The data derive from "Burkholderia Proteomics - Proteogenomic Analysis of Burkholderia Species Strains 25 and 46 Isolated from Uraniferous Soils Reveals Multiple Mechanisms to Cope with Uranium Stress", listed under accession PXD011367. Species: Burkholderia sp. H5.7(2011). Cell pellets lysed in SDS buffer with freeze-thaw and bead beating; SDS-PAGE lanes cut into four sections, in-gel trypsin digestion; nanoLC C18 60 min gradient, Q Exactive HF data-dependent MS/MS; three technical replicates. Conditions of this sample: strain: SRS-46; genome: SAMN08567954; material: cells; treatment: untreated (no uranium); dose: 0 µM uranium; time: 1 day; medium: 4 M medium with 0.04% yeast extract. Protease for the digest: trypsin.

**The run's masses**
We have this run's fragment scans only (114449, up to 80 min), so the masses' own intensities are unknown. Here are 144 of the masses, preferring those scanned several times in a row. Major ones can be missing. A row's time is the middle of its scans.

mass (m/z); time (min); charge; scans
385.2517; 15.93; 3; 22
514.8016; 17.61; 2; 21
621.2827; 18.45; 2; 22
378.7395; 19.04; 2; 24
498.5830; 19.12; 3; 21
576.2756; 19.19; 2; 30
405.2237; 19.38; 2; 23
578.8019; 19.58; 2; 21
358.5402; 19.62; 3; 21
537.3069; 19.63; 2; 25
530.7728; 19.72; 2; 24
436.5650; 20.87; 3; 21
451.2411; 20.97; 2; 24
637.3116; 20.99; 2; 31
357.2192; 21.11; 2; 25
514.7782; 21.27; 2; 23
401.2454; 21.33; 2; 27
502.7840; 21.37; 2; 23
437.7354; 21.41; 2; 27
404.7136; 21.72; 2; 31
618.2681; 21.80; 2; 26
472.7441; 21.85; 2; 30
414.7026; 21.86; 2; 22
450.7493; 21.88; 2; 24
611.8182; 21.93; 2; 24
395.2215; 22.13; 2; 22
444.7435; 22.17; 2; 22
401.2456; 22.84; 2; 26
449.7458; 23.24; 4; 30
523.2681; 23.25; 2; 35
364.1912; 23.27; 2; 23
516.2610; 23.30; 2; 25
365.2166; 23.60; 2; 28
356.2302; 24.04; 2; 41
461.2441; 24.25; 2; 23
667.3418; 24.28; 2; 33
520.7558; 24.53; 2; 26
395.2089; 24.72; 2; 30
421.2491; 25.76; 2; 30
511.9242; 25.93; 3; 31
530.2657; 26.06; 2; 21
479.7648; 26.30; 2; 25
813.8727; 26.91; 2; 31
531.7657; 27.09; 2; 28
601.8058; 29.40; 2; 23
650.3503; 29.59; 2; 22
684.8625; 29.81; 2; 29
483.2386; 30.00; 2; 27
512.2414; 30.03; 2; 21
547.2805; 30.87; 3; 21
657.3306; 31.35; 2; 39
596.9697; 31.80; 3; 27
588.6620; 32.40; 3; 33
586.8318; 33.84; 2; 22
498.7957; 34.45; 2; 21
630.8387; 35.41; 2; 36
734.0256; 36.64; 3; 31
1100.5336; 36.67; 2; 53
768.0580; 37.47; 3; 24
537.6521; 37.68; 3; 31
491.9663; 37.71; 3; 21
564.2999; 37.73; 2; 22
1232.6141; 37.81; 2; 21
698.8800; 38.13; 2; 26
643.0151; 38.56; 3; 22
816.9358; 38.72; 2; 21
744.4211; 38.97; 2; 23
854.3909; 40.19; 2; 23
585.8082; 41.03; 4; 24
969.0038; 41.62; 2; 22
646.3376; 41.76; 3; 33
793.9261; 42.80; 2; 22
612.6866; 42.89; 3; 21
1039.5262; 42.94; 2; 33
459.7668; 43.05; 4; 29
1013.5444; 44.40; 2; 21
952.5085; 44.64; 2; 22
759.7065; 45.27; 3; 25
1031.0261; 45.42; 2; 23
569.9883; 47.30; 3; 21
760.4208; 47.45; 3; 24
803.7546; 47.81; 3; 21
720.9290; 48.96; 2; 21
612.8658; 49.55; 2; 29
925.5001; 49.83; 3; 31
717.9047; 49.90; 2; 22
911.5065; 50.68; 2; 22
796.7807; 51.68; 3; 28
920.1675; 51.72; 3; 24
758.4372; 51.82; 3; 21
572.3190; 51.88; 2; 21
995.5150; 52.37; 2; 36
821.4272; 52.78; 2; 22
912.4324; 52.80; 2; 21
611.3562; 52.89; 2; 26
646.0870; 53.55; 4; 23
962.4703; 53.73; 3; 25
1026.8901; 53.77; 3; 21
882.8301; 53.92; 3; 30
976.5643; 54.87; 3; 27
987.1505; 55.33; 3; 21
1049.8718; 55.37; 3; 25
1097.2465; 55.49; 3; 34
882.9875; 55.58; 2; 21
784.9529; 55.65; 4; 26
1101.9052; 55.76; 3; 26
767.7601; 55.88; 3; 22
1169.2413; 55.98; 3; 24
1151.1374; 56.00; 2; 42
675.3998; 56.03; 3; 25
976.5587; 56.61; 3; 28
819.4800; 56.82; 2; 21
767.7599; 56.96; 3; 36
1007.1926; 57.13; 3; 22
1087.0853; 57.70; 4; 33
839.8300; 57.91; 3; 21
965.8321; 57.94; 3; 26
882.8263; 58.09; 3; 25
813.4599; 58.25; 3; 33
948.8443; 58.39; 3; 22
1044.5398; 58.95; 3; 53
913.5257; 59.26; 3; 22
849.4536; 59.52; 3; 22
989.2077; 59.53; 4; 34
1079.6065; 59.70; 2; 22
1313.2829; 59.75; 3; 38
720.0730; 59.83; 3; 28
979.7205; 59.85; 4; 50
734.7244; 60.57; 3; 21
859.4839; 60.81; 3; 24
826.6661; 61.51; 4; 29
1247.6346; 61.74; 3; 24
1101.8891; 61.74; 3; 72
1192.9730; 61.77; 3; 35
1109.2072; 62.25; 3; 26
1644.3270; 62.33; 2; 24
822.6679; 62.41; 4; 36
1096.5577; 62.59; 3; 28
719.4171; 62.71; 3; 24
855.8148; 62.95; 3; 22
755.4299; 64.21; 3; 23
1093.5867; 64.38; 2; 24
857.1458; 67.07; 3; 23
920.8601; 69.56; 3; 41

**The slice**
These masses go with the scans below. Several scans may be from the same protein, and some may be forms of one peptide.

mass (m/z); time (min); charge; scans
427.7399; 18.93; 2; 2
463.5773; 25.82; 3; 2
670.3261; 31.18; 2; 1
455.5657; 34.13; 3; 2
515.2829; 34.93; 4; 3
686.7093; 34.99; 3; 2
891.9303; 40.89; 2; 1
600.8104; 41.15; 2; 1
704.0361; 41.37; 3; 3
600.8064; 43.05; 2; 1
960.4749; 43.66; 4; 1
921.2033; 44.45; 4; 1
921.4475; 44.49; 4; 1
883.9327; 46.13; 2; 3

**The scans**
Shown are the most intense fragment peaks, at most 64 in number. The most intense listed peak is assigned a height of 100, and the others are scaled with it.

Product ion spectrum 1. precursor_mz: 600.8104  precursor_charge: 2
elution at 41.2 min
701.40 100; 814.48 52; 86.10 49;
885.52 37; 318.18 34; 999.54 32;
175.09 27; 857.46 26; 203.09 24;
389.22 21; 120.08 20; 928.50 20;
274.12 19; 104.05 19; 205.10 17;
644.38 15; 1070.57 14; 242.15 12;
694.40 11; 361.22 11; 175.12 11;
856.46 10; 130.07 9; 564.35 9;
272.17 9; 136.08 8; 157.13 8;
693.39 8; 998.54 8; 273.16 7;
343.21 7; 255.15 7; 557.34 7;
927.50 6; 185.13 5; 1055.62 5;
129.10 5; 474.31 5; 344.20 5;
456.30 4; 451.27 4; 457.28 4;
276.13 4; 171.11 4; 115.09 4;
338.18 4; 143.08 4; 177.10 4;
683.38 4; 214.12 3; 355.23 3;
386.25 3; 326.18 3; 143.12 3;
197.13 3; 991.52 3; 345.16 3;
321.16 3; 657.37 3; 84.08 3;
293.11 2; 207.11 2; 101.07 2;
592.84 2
Identified fragments:
175.12 y1 +R
338.18 y2 +Y
451.27 y3 +L
564.35 y4 +L
693.39 y5 +E
856.46 y6 +Y
927.50 y7 +A
998.54 y8 +A
203.09 b2 +MA
274.12 b3 +A
345.16 b4 +A
321.16 y2-NH3
175.09 a2
214.12 internal AAA
86.10 imm L/I
104.05 imm M
136.08 imm Y
Proposed sequence: MAAAYELLYR
Reliability: 99%
Source protein: a variant or close relative of Polyhydroxyalkanoate depolymerase (C5615_14045, A0A2S8IU38, Burkholderia cepacia)

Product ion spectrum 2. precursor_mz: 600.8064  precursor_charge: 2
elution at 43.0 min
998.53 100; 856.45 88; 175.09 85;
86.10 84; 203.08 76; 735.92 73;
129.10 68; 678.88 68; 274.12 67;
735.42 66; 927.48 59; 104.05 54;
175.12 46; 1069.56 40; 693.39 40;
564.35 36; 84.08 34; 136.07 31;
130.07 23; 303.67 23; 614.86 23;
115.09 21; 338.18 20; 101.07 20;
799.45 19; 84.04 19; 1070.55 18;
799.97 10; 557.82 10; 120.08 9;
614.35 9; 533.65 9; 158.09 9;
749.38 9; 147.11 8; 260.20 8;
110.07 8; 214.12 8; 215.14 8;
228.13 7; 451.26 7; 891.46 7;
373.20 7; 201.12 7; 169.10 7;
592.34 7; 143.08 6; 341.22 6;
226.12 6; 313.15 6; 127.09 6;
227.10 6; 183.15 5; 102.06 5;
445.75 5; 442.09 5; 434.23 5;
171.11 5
Same precursor as scan 1, but 2 min later. Shared peaks include that scan's y1, y2, y3, y4, y5, y6, y7 and y8.
Identified fragments:
175.12 y1 +R
338.18 y2 +Y
451.26 y3 +L
564.35 y4 +L
693.39 y5 +E
856.45 y6 +Y
927.48 y7 +A
998.53 y8 +A
1069.56 y9 +A
203.08 b2 +MA
274.12 b3 +A
158.09 y1-NH3
175.09 a2
115.09 internal AA-CO
143.08 internal AA
214.12 internal AAA
84.04 imm E-H2O
86.10 imm L/I
102.06 imm E
104.05 imm M
136.07 imm Y
Proposed sequence: MAAAYELLYR
Reliability: 99%
Source protein: a variant or close relative of Polyhydroxyalkanoate depolymerase (C5615_14045, A0A2S8IU38, Burkholderia cepacia)

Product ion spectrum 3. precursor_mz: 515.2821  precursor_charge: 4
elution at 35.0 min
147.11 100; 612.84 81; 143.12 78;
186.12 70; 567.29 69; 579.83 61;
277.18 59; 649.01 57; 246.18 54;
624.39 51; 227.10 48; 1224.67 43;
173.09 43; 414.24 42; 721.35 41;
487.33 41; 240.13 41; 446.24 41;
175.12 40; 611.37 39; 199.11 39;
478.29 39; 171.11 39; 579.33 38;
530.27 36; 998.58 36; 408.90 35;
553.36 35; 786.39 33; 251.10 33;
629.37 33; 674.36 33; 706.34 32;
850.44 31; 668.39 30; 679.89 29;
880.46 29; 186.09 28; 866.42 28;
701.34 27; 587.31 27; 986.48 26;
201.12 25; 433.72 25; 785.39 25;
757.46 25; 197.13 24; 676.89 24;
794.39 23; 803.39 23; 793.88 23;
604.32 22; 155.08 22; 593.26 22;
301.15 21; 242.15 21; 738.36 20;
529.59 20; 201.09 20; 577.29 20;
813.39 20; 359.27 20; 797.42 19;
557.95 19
Identified fragments:
147.11 y1 +K
246.18 y2 +V
359.27 y3 +I
487.33 y4 +Q
624.39 y5 +H
998.58 y8 +FNI
1224.67 y10 +PE
612.84 y10++
408.90 y10+++
676.89 y11++ +K
880.46 y14++ +DYE
587.31 y14+++
649.01 y16+++ +GK
171.11 b2 +LG
414.24 b4 +KD
577.29 b5 +Y
706.34 b6 +E
786.39 b13++
850.44 b14++ +Q
567.29 b14+++
604.32 y10-NH3++
199.11 b4-NH3++
143.12 a2
186.12 internal GK
227.10 internal PE
242.15 internal QI
301.15 internal GKD
738.36 internal PEFNIH
Proposed sequence: LGKDYEKPEFNIHQIVK
Reliability: 50%
Not ruled out: LGKDYEKPEFNLHQIVK (prob. 50%)
I/L variants: identical fragment masses.
Source protein: Polyhydroxyalkanoate depolymerase (C5615_14045, A0A2S8IU38, Burkholderia cepacia)

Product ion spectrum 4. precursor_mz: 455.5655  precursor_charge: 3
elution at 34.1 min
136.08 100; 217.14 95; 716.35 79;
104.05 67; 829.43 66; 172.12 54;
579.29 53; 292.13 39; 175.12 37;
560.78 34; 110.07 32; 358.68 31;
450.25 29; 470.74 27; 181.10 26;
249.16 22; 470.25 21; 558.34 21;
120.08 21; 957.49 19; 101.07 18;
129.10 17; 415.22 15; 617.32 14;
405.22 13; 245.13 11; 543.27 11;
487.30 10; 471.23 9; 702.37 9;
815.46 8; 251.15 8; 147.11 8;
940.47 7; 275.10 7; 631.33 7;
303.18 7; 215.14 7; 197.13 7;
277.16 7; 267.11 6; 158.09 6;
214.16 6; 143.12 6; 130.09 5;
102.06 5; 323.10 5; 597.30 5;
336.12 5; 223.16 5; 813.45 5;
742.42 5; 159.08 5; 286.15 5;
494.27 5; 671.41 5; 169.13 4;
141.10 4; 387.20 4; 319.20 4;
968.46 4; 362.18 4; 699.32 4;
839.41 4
Identified fragments:
175.12 y1 +R
303.18 y2 +Q
450.25 y3 +F
579.29 y4 +E
716.35 y5 +H
358.68 y5++
829.43 y6 +L
415.22 y6++
957.49 y7 +Q
560.78 y8++ +Y
617.32 y9++ +L
245.13 b2 +ML
158.09 y1-NH3
286.15 y2-NH3
699.32 y5-NH3
940.47 y7-NH3
470.25 y7-H2O++
470.74 y7-NH3++
631.33 b5-H2O
217.14 a2
223.16 internal LH-CO
249.16 internal LY-CO
251.15 internal LH
267.11 internal HE
277.16 internal LY
292.13 internal YQ
405.22 internal LYQ
101.07 imm Q
102.06 imm E
104.05 imm M
110.07 imm H
120.08 imm F
136.08 imm Y
Proposed sequence: MLYQLHEFQR
Reliability: 99%
Source protein: Polyhydroxyalkanoate depolymerase (C5615_14045, A0A2S8IU38, Burkholderia cepacia)

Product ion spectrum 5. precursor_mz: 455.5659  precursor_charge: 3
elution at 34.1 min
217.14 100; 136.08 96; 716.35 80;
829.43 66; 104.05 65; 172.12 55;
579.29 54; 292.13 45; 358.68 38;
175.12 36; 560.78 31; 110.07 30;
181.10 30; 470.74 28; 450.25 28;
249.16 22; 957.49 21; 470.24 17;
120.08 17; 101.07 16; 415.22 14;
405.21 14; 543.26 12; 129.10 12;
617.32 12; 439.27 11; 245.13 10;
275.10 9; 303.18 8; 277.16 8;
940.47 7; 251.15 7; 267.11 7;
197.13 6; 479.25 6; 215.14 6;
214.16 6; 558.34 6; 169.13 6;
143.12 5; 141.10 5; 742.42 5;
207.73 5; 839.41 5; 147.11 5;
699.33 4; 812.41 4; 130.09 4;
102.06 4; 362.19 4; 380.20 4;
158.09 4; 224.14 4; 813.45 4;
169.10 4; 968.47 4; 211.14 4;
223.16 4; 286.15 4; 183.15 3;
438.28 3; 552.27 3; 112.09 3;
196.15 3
The same precursor as scan 4 and at about the same time. The peaks in common include that scan's y4, y5, y5++, y6, y6++, y7, y8++ and y9++.
Identified fragments:
175.12 y1 +R
303.18 y2 +Q
450.25 y3 +F
579.29 y4 +E
716.35 y5 +H
358.68 y5++
829.43 y6 +L
415.22 y6++
957.49 y7 +Q
479.25 y7++
560.78 y8++ +Y
617.32 y9++ +L
245.13 b2 +ML
158.09 y1-NH3
286.15 y2-NH3
699.33 y5-NH3
812.41 y6-NH3
940.47 y7-NH3
470.24 y7-H2O++
470.74 y7-NH3++
552.27 y8-NH3++
217.14 a2
223.16 internal LH-CO
249.16 internal LY-CO
251.15 internal LH
267.11 internal HE
277.16 internal LY
292.13 internal YQ
362.19 internal LHE-H2O
380.20 internal LHE
405.21 internal LYQ
101.07 imm Q
102.06 imm E
104.05 imm M
110.07 imm H
112.09 imm R-NH3
120.08 imm F
136.08 imm Y
Proposed sequence: MLYQLHEFQR
Reliability: 99%
Source protein: Polyhydroxyalkanoate depolymerase (C5615_14045, A0A2S8IU38, Burkholderia cepacia)

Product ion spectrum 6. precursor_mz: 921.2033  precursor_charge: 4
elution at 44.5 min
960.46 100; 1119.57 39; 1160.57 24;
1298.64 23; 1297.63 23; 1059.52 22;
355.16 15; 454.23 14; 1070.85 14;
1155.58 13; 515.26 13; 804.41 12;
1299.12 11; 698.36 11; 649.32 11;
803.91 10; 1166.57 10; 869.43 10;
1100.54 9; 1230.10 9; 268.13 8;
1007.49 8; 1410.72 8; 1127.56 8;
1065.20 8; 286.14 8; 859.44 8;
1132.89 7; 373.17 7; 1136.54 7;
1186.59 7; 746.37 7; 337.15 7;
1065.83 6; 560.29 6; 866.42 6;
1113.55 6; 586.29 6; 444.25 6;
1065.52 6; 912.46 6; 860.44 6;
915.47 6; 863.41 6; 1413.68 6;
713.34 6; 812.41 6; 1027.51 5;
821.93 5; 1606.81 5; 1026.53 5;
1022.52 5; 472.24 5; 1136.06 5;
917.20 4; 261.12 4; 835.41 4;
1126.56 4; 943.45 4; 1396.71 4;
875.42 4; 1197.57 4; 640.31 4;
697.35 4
Identified fragments:
515.26 y5
863.41 y8 +ANY
960.46 y9 +P
1059.52 y10 +V
1160.57 y11 +T
1297.63 y12 +H
649.32 y12++
1410.72 y13 +I
869.43 y16++ +NNV
1007.49 y18++ +FE
1100.54 y19++ +W
1136.06 y20++ +A
1186.59 y21++ +T
1230.10 y22++ +S
1298.64 y23++ +H
1070.85 y29+++
1132.89 y31+++ +SV
1166.57 y32+++ +T
286.14 b3 +SPT
373.17 b4 +S
472.24 b5 +V
586.29 b6 +N
1136.54 b21++
640.31 y12-H2O++
1606.81 y15-NH3
803.91 y15-NH3++
860.44 y16-H2O++
268.13 b3-H2O
355.16 b4-H2O
454.23 b5-H2O
697.35 b14-H2O++
444.25 a5
261.12 internal YP
804.41 y15-NH3++ M+1
Proposed sequence: SPTSVNSLATQHSTAWFENNVIHTVPANYPGEGR
Reliability: 99%
Source protein: Polyhydroxyalkanoate depolymerase (C5615_14045, A0A2S8IU38, Burkholderia cepacia)

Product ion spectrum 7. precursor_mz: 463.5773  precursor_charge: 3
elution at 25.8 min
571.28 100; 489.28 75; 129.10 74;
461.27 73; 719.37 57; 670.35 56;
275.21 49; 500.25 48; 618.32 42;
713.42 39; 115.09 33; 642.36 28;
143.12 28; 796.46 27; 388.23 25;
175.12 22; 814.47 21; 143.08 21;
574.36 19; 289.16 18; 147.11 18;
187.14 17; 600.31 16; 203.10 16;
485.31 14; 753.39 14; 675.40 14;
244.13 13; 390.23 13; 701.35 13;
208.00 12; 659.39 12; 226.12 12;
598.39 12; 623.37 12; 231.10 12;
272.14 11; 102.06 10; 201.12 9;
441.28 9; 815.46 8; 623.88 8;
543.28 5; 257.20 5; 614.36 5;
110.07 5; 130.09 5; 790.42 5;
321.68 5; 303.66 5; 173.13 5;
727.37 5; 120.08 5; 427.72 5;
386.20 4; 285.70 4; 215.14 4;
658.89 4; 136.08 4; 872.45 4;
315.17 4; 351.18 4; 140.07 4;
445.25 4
Identified fragments:
175.12 y1 +R
289.16 y2 +N
388.23 y3 +V
489.28 y4 +T
618.32 y5 +E
719.37 y6 +T
500.25 b4
571.28 b5 +A
670.35 b6 +V
386.20 b7++ +T
272.14 y2-NH3
600.31 y5-H2O
701.35 y6-H2O
351.18 y6-H2O++
872.45 y8-NH3
753.39 b7-H2O
642.36 a6
173.13 internal VT-CO
201.12 internal VT
203.10 internal TE-CO
231.10 internal TE
315.17 internal TVN
102.06 imm E
Proposed sequence: LRDDAVTETVNR
Reliability: 99%
Source protein: Aspartyl/glutamyl-tRNA(Asn/Gln) amidotransferase subunit C (gatC, A0A107FUZ1, Burkholderia ubonensis)

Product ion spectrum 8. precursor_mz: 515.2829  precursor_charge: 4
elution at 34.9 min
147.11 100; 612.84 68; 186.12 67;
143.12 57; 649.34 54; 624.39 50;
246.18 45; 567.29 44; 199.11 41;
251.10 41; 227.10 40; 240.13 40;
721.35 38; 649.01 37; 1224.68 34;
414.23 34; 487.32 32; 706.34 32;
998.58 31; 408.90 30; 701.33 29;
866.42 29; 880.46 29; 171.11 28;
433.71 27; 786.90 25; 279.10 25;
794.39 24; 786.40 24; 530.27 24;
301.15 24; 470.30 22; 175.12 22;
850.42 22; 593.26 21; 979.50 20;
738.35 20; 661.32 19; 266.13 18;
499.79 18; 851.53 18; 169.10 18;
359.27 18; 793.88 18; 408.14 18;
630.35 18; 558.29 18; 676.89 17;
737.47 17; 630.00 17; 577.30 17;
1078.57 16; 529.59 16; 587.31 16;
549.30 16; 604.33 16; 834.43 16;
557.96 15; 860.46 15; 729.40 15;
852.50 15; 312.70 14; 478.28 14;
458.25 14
Identified fragments:
147.11 y1 +K
246.18 y2 +V
359.27 y3 +I
487.32 y4 +Q
624.39 y5 +H
312.70 y5++
737.47 y6 +I
998.58 y8 +FN
499.79 y8++
1224.68 y10 +PE
612.84 y10++
408.90 y10+++
676.89 y11++ +K
880.46 y14++ +DYE
587.31 y14+++
630.00 y15+++ +K
649.01 y16+++ +G
171.11 b2 +LG
414.23 b4 +KD
577.30 b5 +Y
706.34 b6 +E
834.43 b7 +K
661.32 b11++
786.40 b13++ +IH
850.42 b14++ +Q
567.29 b14+++
470.30 y4-NH3
604.33 y10-NH3++
199.11 b4-NH3++
143.12 a2
549.30 a5
186.12 internal GK
227.10 internal PE
251.10 internal DY-CO
266.13 internal HQ
279.10 internal DY
301.15 internal GKD
408.14 internal DYE
738.35 internal PEFNIH
649.34 y16+++ M+1
786.90 b13++ M+1
Proposed sequence: LGKDYEKPEFNIHQIVK
Reliability: 50%
Not ruled out: LGKDYEKPEFNLHQIVK (prob. 50%)
I/L variants: identical fragment masses.
Source protein: Polyhydroxyalkanoate depolymerase (C5615_14045, A0A2S8IU38, Burkholderia cepacia)

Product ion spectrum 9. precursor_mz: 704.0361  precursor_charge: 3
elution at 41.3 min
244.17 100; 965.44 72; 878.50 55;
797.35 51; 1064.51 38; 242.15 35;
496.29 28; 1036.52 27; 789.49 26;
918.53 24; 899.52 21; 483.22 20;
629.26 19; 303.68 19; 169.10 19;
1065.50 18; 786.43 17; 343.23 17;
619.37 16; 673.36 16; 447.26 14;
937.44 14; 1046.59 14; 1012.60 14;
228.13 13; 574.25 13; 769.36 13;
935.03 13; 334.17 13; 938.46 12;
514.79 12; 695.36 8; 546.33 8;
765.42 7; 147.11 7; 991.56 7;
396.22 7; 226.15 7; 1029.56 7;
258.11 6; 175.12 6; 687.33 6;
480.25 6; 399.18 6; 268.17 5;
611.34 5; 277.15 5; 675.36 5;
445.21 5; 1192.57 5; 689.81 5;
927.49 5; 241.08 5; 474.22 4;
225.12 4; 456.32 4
Identified fragments: no ion series assigned
Proposed sequence: none found

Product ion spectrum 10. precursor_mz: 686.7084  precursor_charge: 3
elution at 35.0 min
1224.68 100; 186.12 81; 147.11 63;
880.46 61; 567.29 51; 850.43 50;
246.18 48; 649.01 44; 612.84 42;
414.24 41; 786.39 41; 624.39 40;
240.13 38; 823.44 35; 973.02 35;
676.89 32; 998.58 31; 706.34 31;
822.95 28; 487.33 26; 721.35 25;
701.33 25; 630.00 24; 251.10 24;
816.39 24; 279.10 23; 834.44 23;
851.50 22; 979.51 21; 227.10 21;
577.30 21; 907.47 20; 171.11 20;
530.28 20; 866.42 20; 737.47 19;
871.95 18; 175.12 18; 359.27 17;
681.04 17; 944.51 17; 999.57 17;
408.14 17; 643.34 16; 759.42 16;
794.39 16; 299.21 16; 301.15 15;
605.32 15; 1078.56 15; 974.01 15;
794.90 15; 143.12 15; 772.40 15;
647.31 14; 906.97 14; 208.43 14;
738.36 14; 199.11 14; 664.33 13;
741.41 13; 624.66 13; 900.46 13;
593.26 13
Identified fragments:
147.11 y1 +K
246.18 y2 +V
359.27 y3 +I
487.33 y4 +Q
624.39 y5 +H
737.47 y6 +I
851.50 y7 +N
998.58 y8 +F
1224.68 y10 +PE
612.84 y10++
676.89 y11++ +K
741.41 y12++ +E
822.95 y13++ +Y
880.46 y14++ +D
944.51 y15++ +K
630.00 y15+++
973.02 y16++ +G
649.01 y16+++
171.11 b2 +LG
299.21 b3 +K
414.24 b4 +D
577.30 b5 +Y
706.34 b6 +E
834.44 b7 +K
786.39 b13++
850.43 b14++ +Q
906.97 b15++ +I
871.95 y14-NH3++
199.11 b4-NH3++
143.12 a2
681.04 parent-NH3+++
186.12 internal GK
227.10 internal PE
251.10 internal DY-CO
279.10 internal DY
301.15 internal GKD
408.14 internal DYE
738.36 internal PEFNIH
823.44 y13++ M+1
907.47 b15++ M+1
Proposed sequence: LGKDYEKPEFNIHQIVK
Reliability: 50%
Not ruled out: LGKDYEKPEFNLHQIVK (prob. 50%)
I/L variants: identical fragment masses.
Source protein: Polyhydroxyalkanoate depolymerase (C5615_14045, A0A2S8IU38, Burkholderia cepacia)

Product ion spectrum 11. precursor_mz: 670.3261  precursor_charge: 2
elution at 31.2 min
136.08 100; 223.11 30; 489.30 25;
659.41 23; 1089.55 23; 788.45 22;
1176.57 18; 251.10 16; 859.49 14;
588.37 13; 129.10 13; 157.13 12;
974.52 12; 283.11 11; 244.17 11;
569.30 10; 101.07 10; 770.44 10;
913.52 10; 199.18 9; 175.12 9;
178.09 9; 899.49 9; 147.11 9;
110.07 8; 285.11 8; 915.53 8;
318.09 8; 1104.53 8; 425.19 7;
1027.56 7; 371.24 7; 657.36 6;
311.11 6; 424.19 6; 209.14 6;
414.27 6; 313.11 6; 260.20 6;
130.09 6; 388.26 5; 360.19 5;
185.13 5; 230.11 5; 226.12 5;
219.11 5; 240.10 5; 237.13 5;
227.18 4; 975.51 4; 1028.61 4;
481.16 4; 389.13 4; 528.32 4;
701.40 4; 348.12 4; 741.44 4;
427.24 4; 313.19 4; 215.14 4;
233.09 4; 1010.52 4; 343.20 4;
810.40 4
Identified fragments: no ion series assigned
Proposed sequence: unknown

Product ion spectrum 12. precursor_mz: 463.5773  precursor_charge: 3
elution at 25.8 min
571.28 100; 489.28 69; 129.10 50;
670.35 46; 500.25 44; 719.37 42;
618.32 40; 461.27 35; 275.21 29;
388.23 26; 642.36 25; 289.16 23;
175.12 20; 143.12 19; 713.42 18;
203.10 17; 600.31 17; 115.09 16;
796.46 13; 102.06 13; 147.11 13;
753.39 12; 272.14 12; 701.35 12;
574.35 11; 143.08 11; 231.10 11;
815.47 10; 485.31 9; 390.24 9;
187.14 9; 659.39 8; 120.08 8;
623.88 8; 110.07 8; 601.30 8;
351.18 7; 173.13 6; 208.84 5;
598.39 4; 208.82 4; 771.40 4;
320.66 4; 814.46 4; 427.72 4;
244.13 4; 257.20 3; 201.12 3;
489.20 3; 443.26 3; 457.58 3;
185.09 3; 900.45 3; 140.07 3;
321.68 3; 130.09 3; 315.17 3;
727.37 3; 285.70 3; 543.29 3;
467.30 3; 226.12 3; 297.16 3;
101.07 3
Same precursor as scan 7 and at about the same time. The peaks in common include scan 7's b5, b6, y1, y2, y3, y4, y5 and y6.
Identified fragments:
175.12 y1 +R
289.16 y2 +N
388.23 y3 +V
489.28 y4 +T
618.32 y5 +E
719.37 y6 +T
500.25 b4
571.28 b5 +A
670.35 b6 +V
771.40 b7 +T
900.45 b8 +E
272.14 y2-NH3
600.31 y5-H2O
701.35 y6-H2O
351.18 y6-H2O++
753.39 b7-H2O
543.29 a5
642.36 a6
457.58 parent-H2O+++
173.13 internal VT-CO
201.12 internal VT
203.10 internal TE-CO
231.10 internal TE
297.16 internal TVN-H2O
315.17 internal TVN
102.06 imm E
Proposed sequence: LRDDAVTETVNR
Reliability: 99%
Source protein: Aspartyl/glutamyl-tRNA(Asn/Gln) amidotransferase subunit C (gatC, A0A107FUZ1, Burkholderia ubonensis)

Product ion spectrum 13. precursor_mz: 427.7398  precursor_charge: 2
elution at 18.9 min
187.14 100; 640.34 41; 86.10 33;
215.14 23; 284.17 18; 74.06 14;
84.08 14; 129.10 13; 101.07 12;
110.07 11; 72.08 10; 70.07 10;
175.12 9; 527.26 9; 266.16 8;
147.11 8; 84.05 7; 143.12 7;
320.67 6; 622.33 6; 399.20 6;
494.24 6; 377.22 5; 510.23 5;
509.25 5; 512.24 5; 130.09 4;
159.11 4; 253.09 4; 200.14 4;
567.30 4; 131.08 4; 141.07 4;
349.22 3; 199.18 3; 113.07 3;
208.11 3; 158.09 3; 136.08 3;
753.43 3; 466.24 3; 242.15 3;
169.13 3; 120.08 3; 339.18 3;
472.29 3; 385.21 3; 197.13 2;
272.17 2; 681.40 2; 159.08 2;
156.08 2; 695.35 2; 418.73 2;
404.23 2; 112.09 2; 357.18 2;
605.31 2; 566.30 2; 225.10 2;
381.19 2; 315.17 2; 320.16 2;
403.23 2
Identified fragments:
147.11 y1 +K
284.17 y2 +H
399.20 y3 +D
527.26 y4 +Q
640.34 y5 +L
320.67 y5++
377.22 y6++ +L
215.14 b2 +TL
129.10 y1-H2O
130.09 y1-NH3
266.16 y2-H2O
381.19 y3-H2O
509.25 y4-H2O
510.23 y4-NH3
622.33 y5-H2O
197.13 b2-H2O
74.06 a1
187.14 a2
225.10 internal DH-CO
242.15 internal LQ
253.09 internal DH
357.18 internal LQD
494.24 internal LQDH
84.05 imm Q-NH3
84.08 imm K-NH3
86.10 imm L/I
101.07 imm Q
110.07 imm H
Proposed sequence: TLLQDHK
Reliability: 99%
Source protein: Polyhydroxyalkanoate depolymerase (C5615_14045, A0A2S8IU38, Burkholderia cepacia)

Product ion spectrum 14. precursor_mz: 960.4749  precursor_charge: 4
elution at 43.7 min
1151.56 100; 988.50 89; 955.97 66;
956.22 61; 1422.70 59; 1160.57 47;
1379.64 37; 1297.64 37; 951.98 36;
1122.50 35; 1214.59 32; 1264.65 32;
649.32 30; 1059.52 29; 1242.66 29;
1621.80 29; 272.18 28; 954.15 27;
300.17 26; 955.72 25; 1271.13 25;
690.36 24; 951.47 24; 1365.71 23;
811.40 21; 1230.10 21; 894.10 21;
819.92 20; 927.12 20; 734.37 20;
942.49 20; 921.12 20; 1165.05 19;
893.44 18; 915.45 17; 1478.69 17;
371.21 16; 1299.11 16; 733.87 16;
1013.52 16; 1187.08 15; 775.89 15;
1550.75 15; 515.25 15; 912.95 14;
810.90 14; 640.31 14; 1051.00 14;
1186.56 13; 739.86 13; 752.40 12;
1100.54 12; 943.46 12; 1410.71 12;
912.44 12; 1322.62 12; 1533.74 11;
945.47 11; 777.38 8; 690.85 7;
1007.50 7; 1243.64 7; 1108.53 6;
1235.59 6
Identified fragments:
515.25 y5
1059.52 y10
1160.57 y11 +T
1297.64 y12 +H
649.32 y12++
1410.71 y13 +I
1007.50 y18++
1100.54 y19++ +W
1186.56 y21++ +TA
1230.10 y22++ +S
942.49 b9
1013.52 b10 +A
1242.66 b12 +TQ
690.36 b13++ +H
733.87 b14++ +S
819.92 b16++ +TA
912.95 b17++ +W
1051.00 b19++ +FE
1165.05 b21++ +NN
1214.59 b22++ +V
1271.13 b23++ +I
893.44 b24+++ +H
927.12 b25+++ +T
1108.53 b30+++
640.31 y12-H2O++
811.40 b8-H2O
1550.75 b15-NH3
775.89 b15-NH3++
1621.80 b16-NH3
810.90 b16-H2O++
955.72 parent-H2O++++
955.97 parent-NH3++++
734.37 b14++ M+1
956.22 parent-NH3++++ M+1
Proposed sequence: RSPTSVNSLATQHSTAWFENNVIHTVPANYPGEGR selected as M+1
Reliability: 90%
Source protein: Polyhydroxyalkanoate depolymerase (C5615_14045, A0A2S8IU38, Burkholderia cepacia)

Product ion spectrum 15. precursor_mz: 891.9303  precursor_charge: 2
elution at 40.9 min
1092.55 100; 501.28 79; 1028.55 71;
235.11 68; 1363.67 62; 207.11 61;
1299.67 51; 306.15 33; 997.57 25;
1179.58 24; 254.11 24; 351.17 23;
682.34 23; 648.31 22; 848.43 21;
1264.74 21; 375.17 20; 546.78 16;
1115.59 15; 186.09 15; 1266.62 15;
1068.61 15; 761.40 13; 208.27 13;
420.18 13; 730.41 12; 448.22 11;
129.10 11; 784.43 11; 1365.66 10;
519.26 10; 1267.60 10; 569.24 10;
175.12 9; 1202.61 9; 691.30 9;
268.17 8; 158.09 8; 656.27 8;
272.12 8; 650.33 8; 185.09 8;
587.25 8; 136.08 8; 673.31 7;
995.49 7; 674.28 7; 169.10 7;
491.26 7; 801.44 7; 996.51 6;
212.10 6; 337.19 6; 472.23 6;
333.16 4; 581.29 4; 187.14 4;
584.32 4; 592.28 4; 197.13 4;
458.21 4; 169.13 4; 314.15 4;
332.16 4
Identified fragments:
175.12 y1 +R
501.28 y5
648.31 y6 +M(ox)
761.40 y7 +L
848.43 y8 +S
995.49 y9 +F
1092.55 y10 +P
546.78 y10++
1179.58 y11 +S
1266.62 y12 +S
1363.67 y13 +P
682.34 y13++
235.11 b2 +SF
306.15 b3 +A
691.30 b7
158.09 y1-NH3
584.32 y6-CH4SO
784.43 y8-CH4SO
1028.55 y10-CH4SO
1115.59 y11-CH4SO
581.29 y11-H2O++
1202.61 y12-CH4SO
1299.67 y13-CH4SO
587.25 b6-NH3
674.28 b7-NH3
207.11 a2
185.09 internal PS
186.09 internal AN
212.10 internal NP
254.11 internal PSS-H2O
272.12 internal PSS
314.15 internal SPF-H2O
332.16 internal SPF
333.16 internal FAN
592.28 internal PFSLM(ox)
Proposed sequence: SFANPSSPFSLM(ox)PGATR
Reliability: 99%
Source protein: Polyhydroxyalkanoate depolymerase (C5615_14045, A0A2S8IU38, Burkholderia cepacia)

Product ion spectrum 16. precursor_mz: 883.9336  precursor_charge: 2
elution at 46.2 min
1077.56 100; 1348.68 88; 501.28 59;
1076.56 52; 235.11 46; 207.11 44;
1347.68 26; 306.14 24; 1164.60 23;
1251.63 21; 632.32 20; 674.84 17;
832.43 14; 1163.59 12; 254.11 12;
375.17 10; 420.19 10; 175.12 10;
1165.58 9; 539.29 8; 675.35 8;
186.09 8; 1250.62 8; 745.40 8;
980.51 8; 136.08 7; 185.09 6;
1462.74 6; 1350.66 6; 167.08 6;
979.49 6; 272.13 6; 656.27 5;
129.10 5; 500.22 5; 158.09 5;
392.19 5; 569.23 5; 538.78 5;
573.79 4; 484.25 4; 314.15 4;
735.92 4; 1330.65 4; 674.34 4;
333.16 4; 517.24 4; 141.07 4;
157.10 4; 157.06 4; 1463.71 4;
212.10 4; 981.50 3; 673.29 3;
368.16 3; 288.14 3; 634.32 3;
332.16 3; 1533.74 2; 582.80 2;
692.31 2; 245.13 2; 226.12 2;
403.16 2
Relative to scan 15, the neutral mass is about 15.99 Da lighter. The peaks in common include that scan's b2, b3, y1 and y5. Moved by the same mass, divided by the ion's charge: that scan's y6 to 632.32, y7 to 745.40, y8 to 832.43, y10 to 1076.56, y10++ to 538.78.
Identified fragments:
175.12 y1 +R
501.28 y5
632.32 y6 +M
745.40 y7 +L
832.43 y8 +S
1076.56 y10 +PF
538.78 y10++
1163.59 y11 +S
1250.62 y12 +S
1347.68 y13 +P
674.34 y13++
235.11 b2 +SF
306.14 b3 +A
420.19 b4 +N
517.24 b5 +P
158.09 y1-NH3
484.25 y5-NH3
1330.65 y13-NH3
288.14 b3-H2O
403.16 b4-NH3
500.22 b5-NH3
673.29 b7-H2O
207.11 a2
392.19 a4
157.10 internal PS-CO
167.08 internal PS-H2O
185.09 internal PS
186.09 internal AN
212.10 internal NP
226.12 internal PGA
245.13 internal PF
254.11 internal PSS-H2O
272.13 internal PSS
314.15 internal SPF-H2O
332.16 internal SPF
333.16 internal FAN
Proposed sequence: SFANPSSPFSLMPGATR
Reliability: 99%
Source protein: Polyhydroxyalkanoate depolymerase (C5615_14045, A0A2S8IU38, Burkholderia cepacia)

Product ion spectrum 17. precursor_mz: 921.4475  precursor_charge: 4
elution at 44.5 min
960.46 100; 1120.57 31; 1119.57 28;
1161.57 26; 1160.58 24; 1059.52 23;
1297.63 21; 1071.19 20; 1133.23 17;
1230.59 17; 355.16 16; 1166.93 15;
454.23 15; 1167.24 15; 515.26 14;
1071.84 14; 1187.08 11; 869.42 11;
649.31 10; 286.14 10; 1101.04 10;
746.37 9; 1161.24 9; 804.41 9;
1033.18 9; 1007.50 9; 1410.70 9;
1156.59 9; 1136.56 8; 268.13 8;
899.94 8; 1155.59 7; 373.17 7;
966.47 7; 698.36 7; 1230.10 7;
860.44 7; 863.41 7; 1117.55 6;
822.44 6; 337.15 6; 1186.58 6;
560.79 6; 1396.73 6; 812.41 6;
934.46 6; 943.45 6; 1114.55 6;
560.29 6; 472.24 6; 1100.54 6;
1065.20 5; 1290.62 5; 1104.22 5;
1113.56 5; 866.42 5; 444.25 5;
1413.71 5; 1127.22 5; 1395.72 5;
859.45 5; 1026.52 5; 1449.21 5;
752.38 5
Identified fragments:
515.26 y5
863.41 y8 +ANY
960.46 y9 +P
1059.52 y10 +V
1160.58 y11 +T
1297.63 y12 +H
649.31 y12++
1410.70 y13 +I
812.41 y15++ +NV
869.42 y16++ +N
1007.50 y18++ +FE
1100.54 y19++ +W
1186.58 y21++ +TA
1230.10 y22++ +S
286.14 b3 +SPT
373.17 b4 +S
472.24 b5 +V
860.44 y16-H2O++
268.13 b3-H2O
355.16 b4-H2O
454.23 b5-H2O
444.25 a5
1101.04 y19++ M+1
1161.57 y11 M+1
1187.08 y21++ M+1
1230.59 y22++ M+1
Proposed sequence: SPTSVNSLATQHSTAWFENNVIHTVPANYPGEGR selected as M+1
Reliability: 35%
Not ruled out: SPTSVN(deam)SLATQHSTAWFENNVIHTVPANYPGEGR (prob. 20%); SPTSVNSLATQ(deam)HSTAWFENNVIHTVPANYPGEGR (prob. 15%); SPTSVNSLATQHSTAWFEN(deam)NVIHTVPANYPGEGR (prob. 10%)
Source protein: Polyhydroxyalkanoate depolymerase (C5615_14045, A0A2S8IU38, Burkholderia cepacia), if the peptide is right

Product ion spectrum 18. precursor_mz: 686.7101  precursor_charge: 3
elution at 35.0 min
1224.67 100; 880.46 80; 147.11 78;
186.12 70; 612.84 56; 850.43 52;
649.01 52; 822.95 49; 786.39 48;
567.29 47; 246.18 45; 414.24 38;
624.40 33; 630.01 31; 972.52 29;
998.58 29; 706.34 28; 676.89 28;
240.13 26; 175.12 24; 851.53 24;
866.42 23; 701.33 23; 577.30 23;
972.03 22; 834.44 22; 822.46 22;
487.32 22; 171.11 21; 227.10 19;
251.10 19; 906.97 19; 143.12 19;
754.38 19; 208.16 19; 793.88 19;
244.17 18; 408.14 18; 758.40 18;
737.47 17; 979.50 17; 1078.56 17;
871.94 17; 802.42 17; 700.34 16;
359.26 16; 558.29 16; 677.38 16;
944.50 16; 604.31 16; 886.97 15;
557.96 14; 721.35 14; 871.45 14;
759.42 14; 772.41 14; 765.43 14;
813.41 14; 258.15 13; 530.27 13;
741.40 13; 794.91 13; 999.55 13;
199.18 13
Identified fragments:
147.11 y1 +K
246.18 y2 +V
359.26 y3 +I
487.32 y4 +Q
244.17 y4++
737.47 y6 +IH
998.58 y8 +FN
1224.67 y10 +PE
612.84 y10++
676.89 y11++ +K
822.95 y13++ +YE
880.46 y14++ +D
944.50 y15++ +K
630.01 y15+++
649.01 y16+++ +G
171.11 b2 +LG
414.24 b4 +KD
577.30 b5 +Y
706.34 b6 +E
834.44 b7 +K
786.39 b13++
850.43 b14++ +Q
906.97 b15++ +I
871.45 y14-H2O++
871.94 y14-NH3++
143.12 a2
186.12 internal GK
227.10 internal PE
240.13 internal EK-H2O
258.15 internal EK
408.14 internal DYE
Proposed sequence: LGKDYEKPEFNIHQIVK
Reliability: 50%
Not ruled out: LGKDYEKPEFNLHQIVK (prob. 50%)
I/L variants: identical fragment masses.
Source protein: Polyhydroxyalkanoate depolymerase (C5615_14045, A0A2S8IU38, Burkholderia cepacia)

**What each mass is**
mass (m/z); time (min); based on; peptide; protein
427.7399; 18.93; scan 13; TLLQDHK; Polyhydroxyalkanoate depolymerase (A0A2S8IU38)
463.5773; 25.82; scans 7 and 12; LRDDAVTETVNR; gatC
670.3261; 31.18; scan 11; no label; -
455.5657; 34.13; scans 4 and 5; MLYQLHEFQR; Polyhydroxyalkanoate depolymerase (A0A2S8IU38)
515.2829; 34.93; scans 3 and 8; LGKDYEKPEFNIHQIVK (I or L uncertain); Polyhydroxyalkanoate depolymerase (A0A2S8IU38)
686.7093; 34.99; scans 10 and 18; LGKDYEKPEFNIHQIVK (I or L uncertain); Polyhydroxyalkanoate depolymerase (A0A2S8IU38)
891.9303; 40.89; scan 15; SFANPSSPFSLM(ox)PGATR; Polyhydroxyalkanoate depolymerase (A0A2S8IU38)
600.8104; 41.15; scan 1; MAAAYELLYR; a variant or close relative of Polyhydroxyalkanoate depolymerase (A0A2S8IU38)
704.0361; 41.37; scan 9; no label; -
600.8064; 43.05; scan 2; MAAAYELLYR; a variant or close relative of Polyhydroxyalkanoate depolymerase (A0A2S8IU38)
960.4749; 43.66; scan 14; RSPTSVNSLATQHSTAWFENNVIHTVPANYPGEGR selected as M+1; Polyhydroxyalkanoate depolymerase (A0A2S8IU38)
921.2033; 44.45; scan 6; SPTSVNSLATQHSTAWFENNVIHTVPANYPGEGR; Polyhydroxyalkanoate depolymerase (A0A2S8IU38)
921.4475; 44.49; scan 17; SPTSVNSLATQHSTAWFENNVIHTVPANYPGEGR selected as M+1 (only a guess); Polyhydroxyalkanoate depolymerase (A0A2S8IU38), if the peptide is right
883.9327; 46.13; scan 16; SFANPSSPFSLMPGATR; Polyhydroxyalkanoate depolymerase (A0A2S8IU38)

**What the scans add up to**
- Scans 1, 2, 3, 4, 5, 6, 8, 10, 13, 14, 15, 16 and 18: 7 peptides of Polyhydroxyalkanoate depolymerase (C5615_14045, A0A2S8IU38, Burkholderia cepacia) or of its close relatives. Scan 17 may belong here too.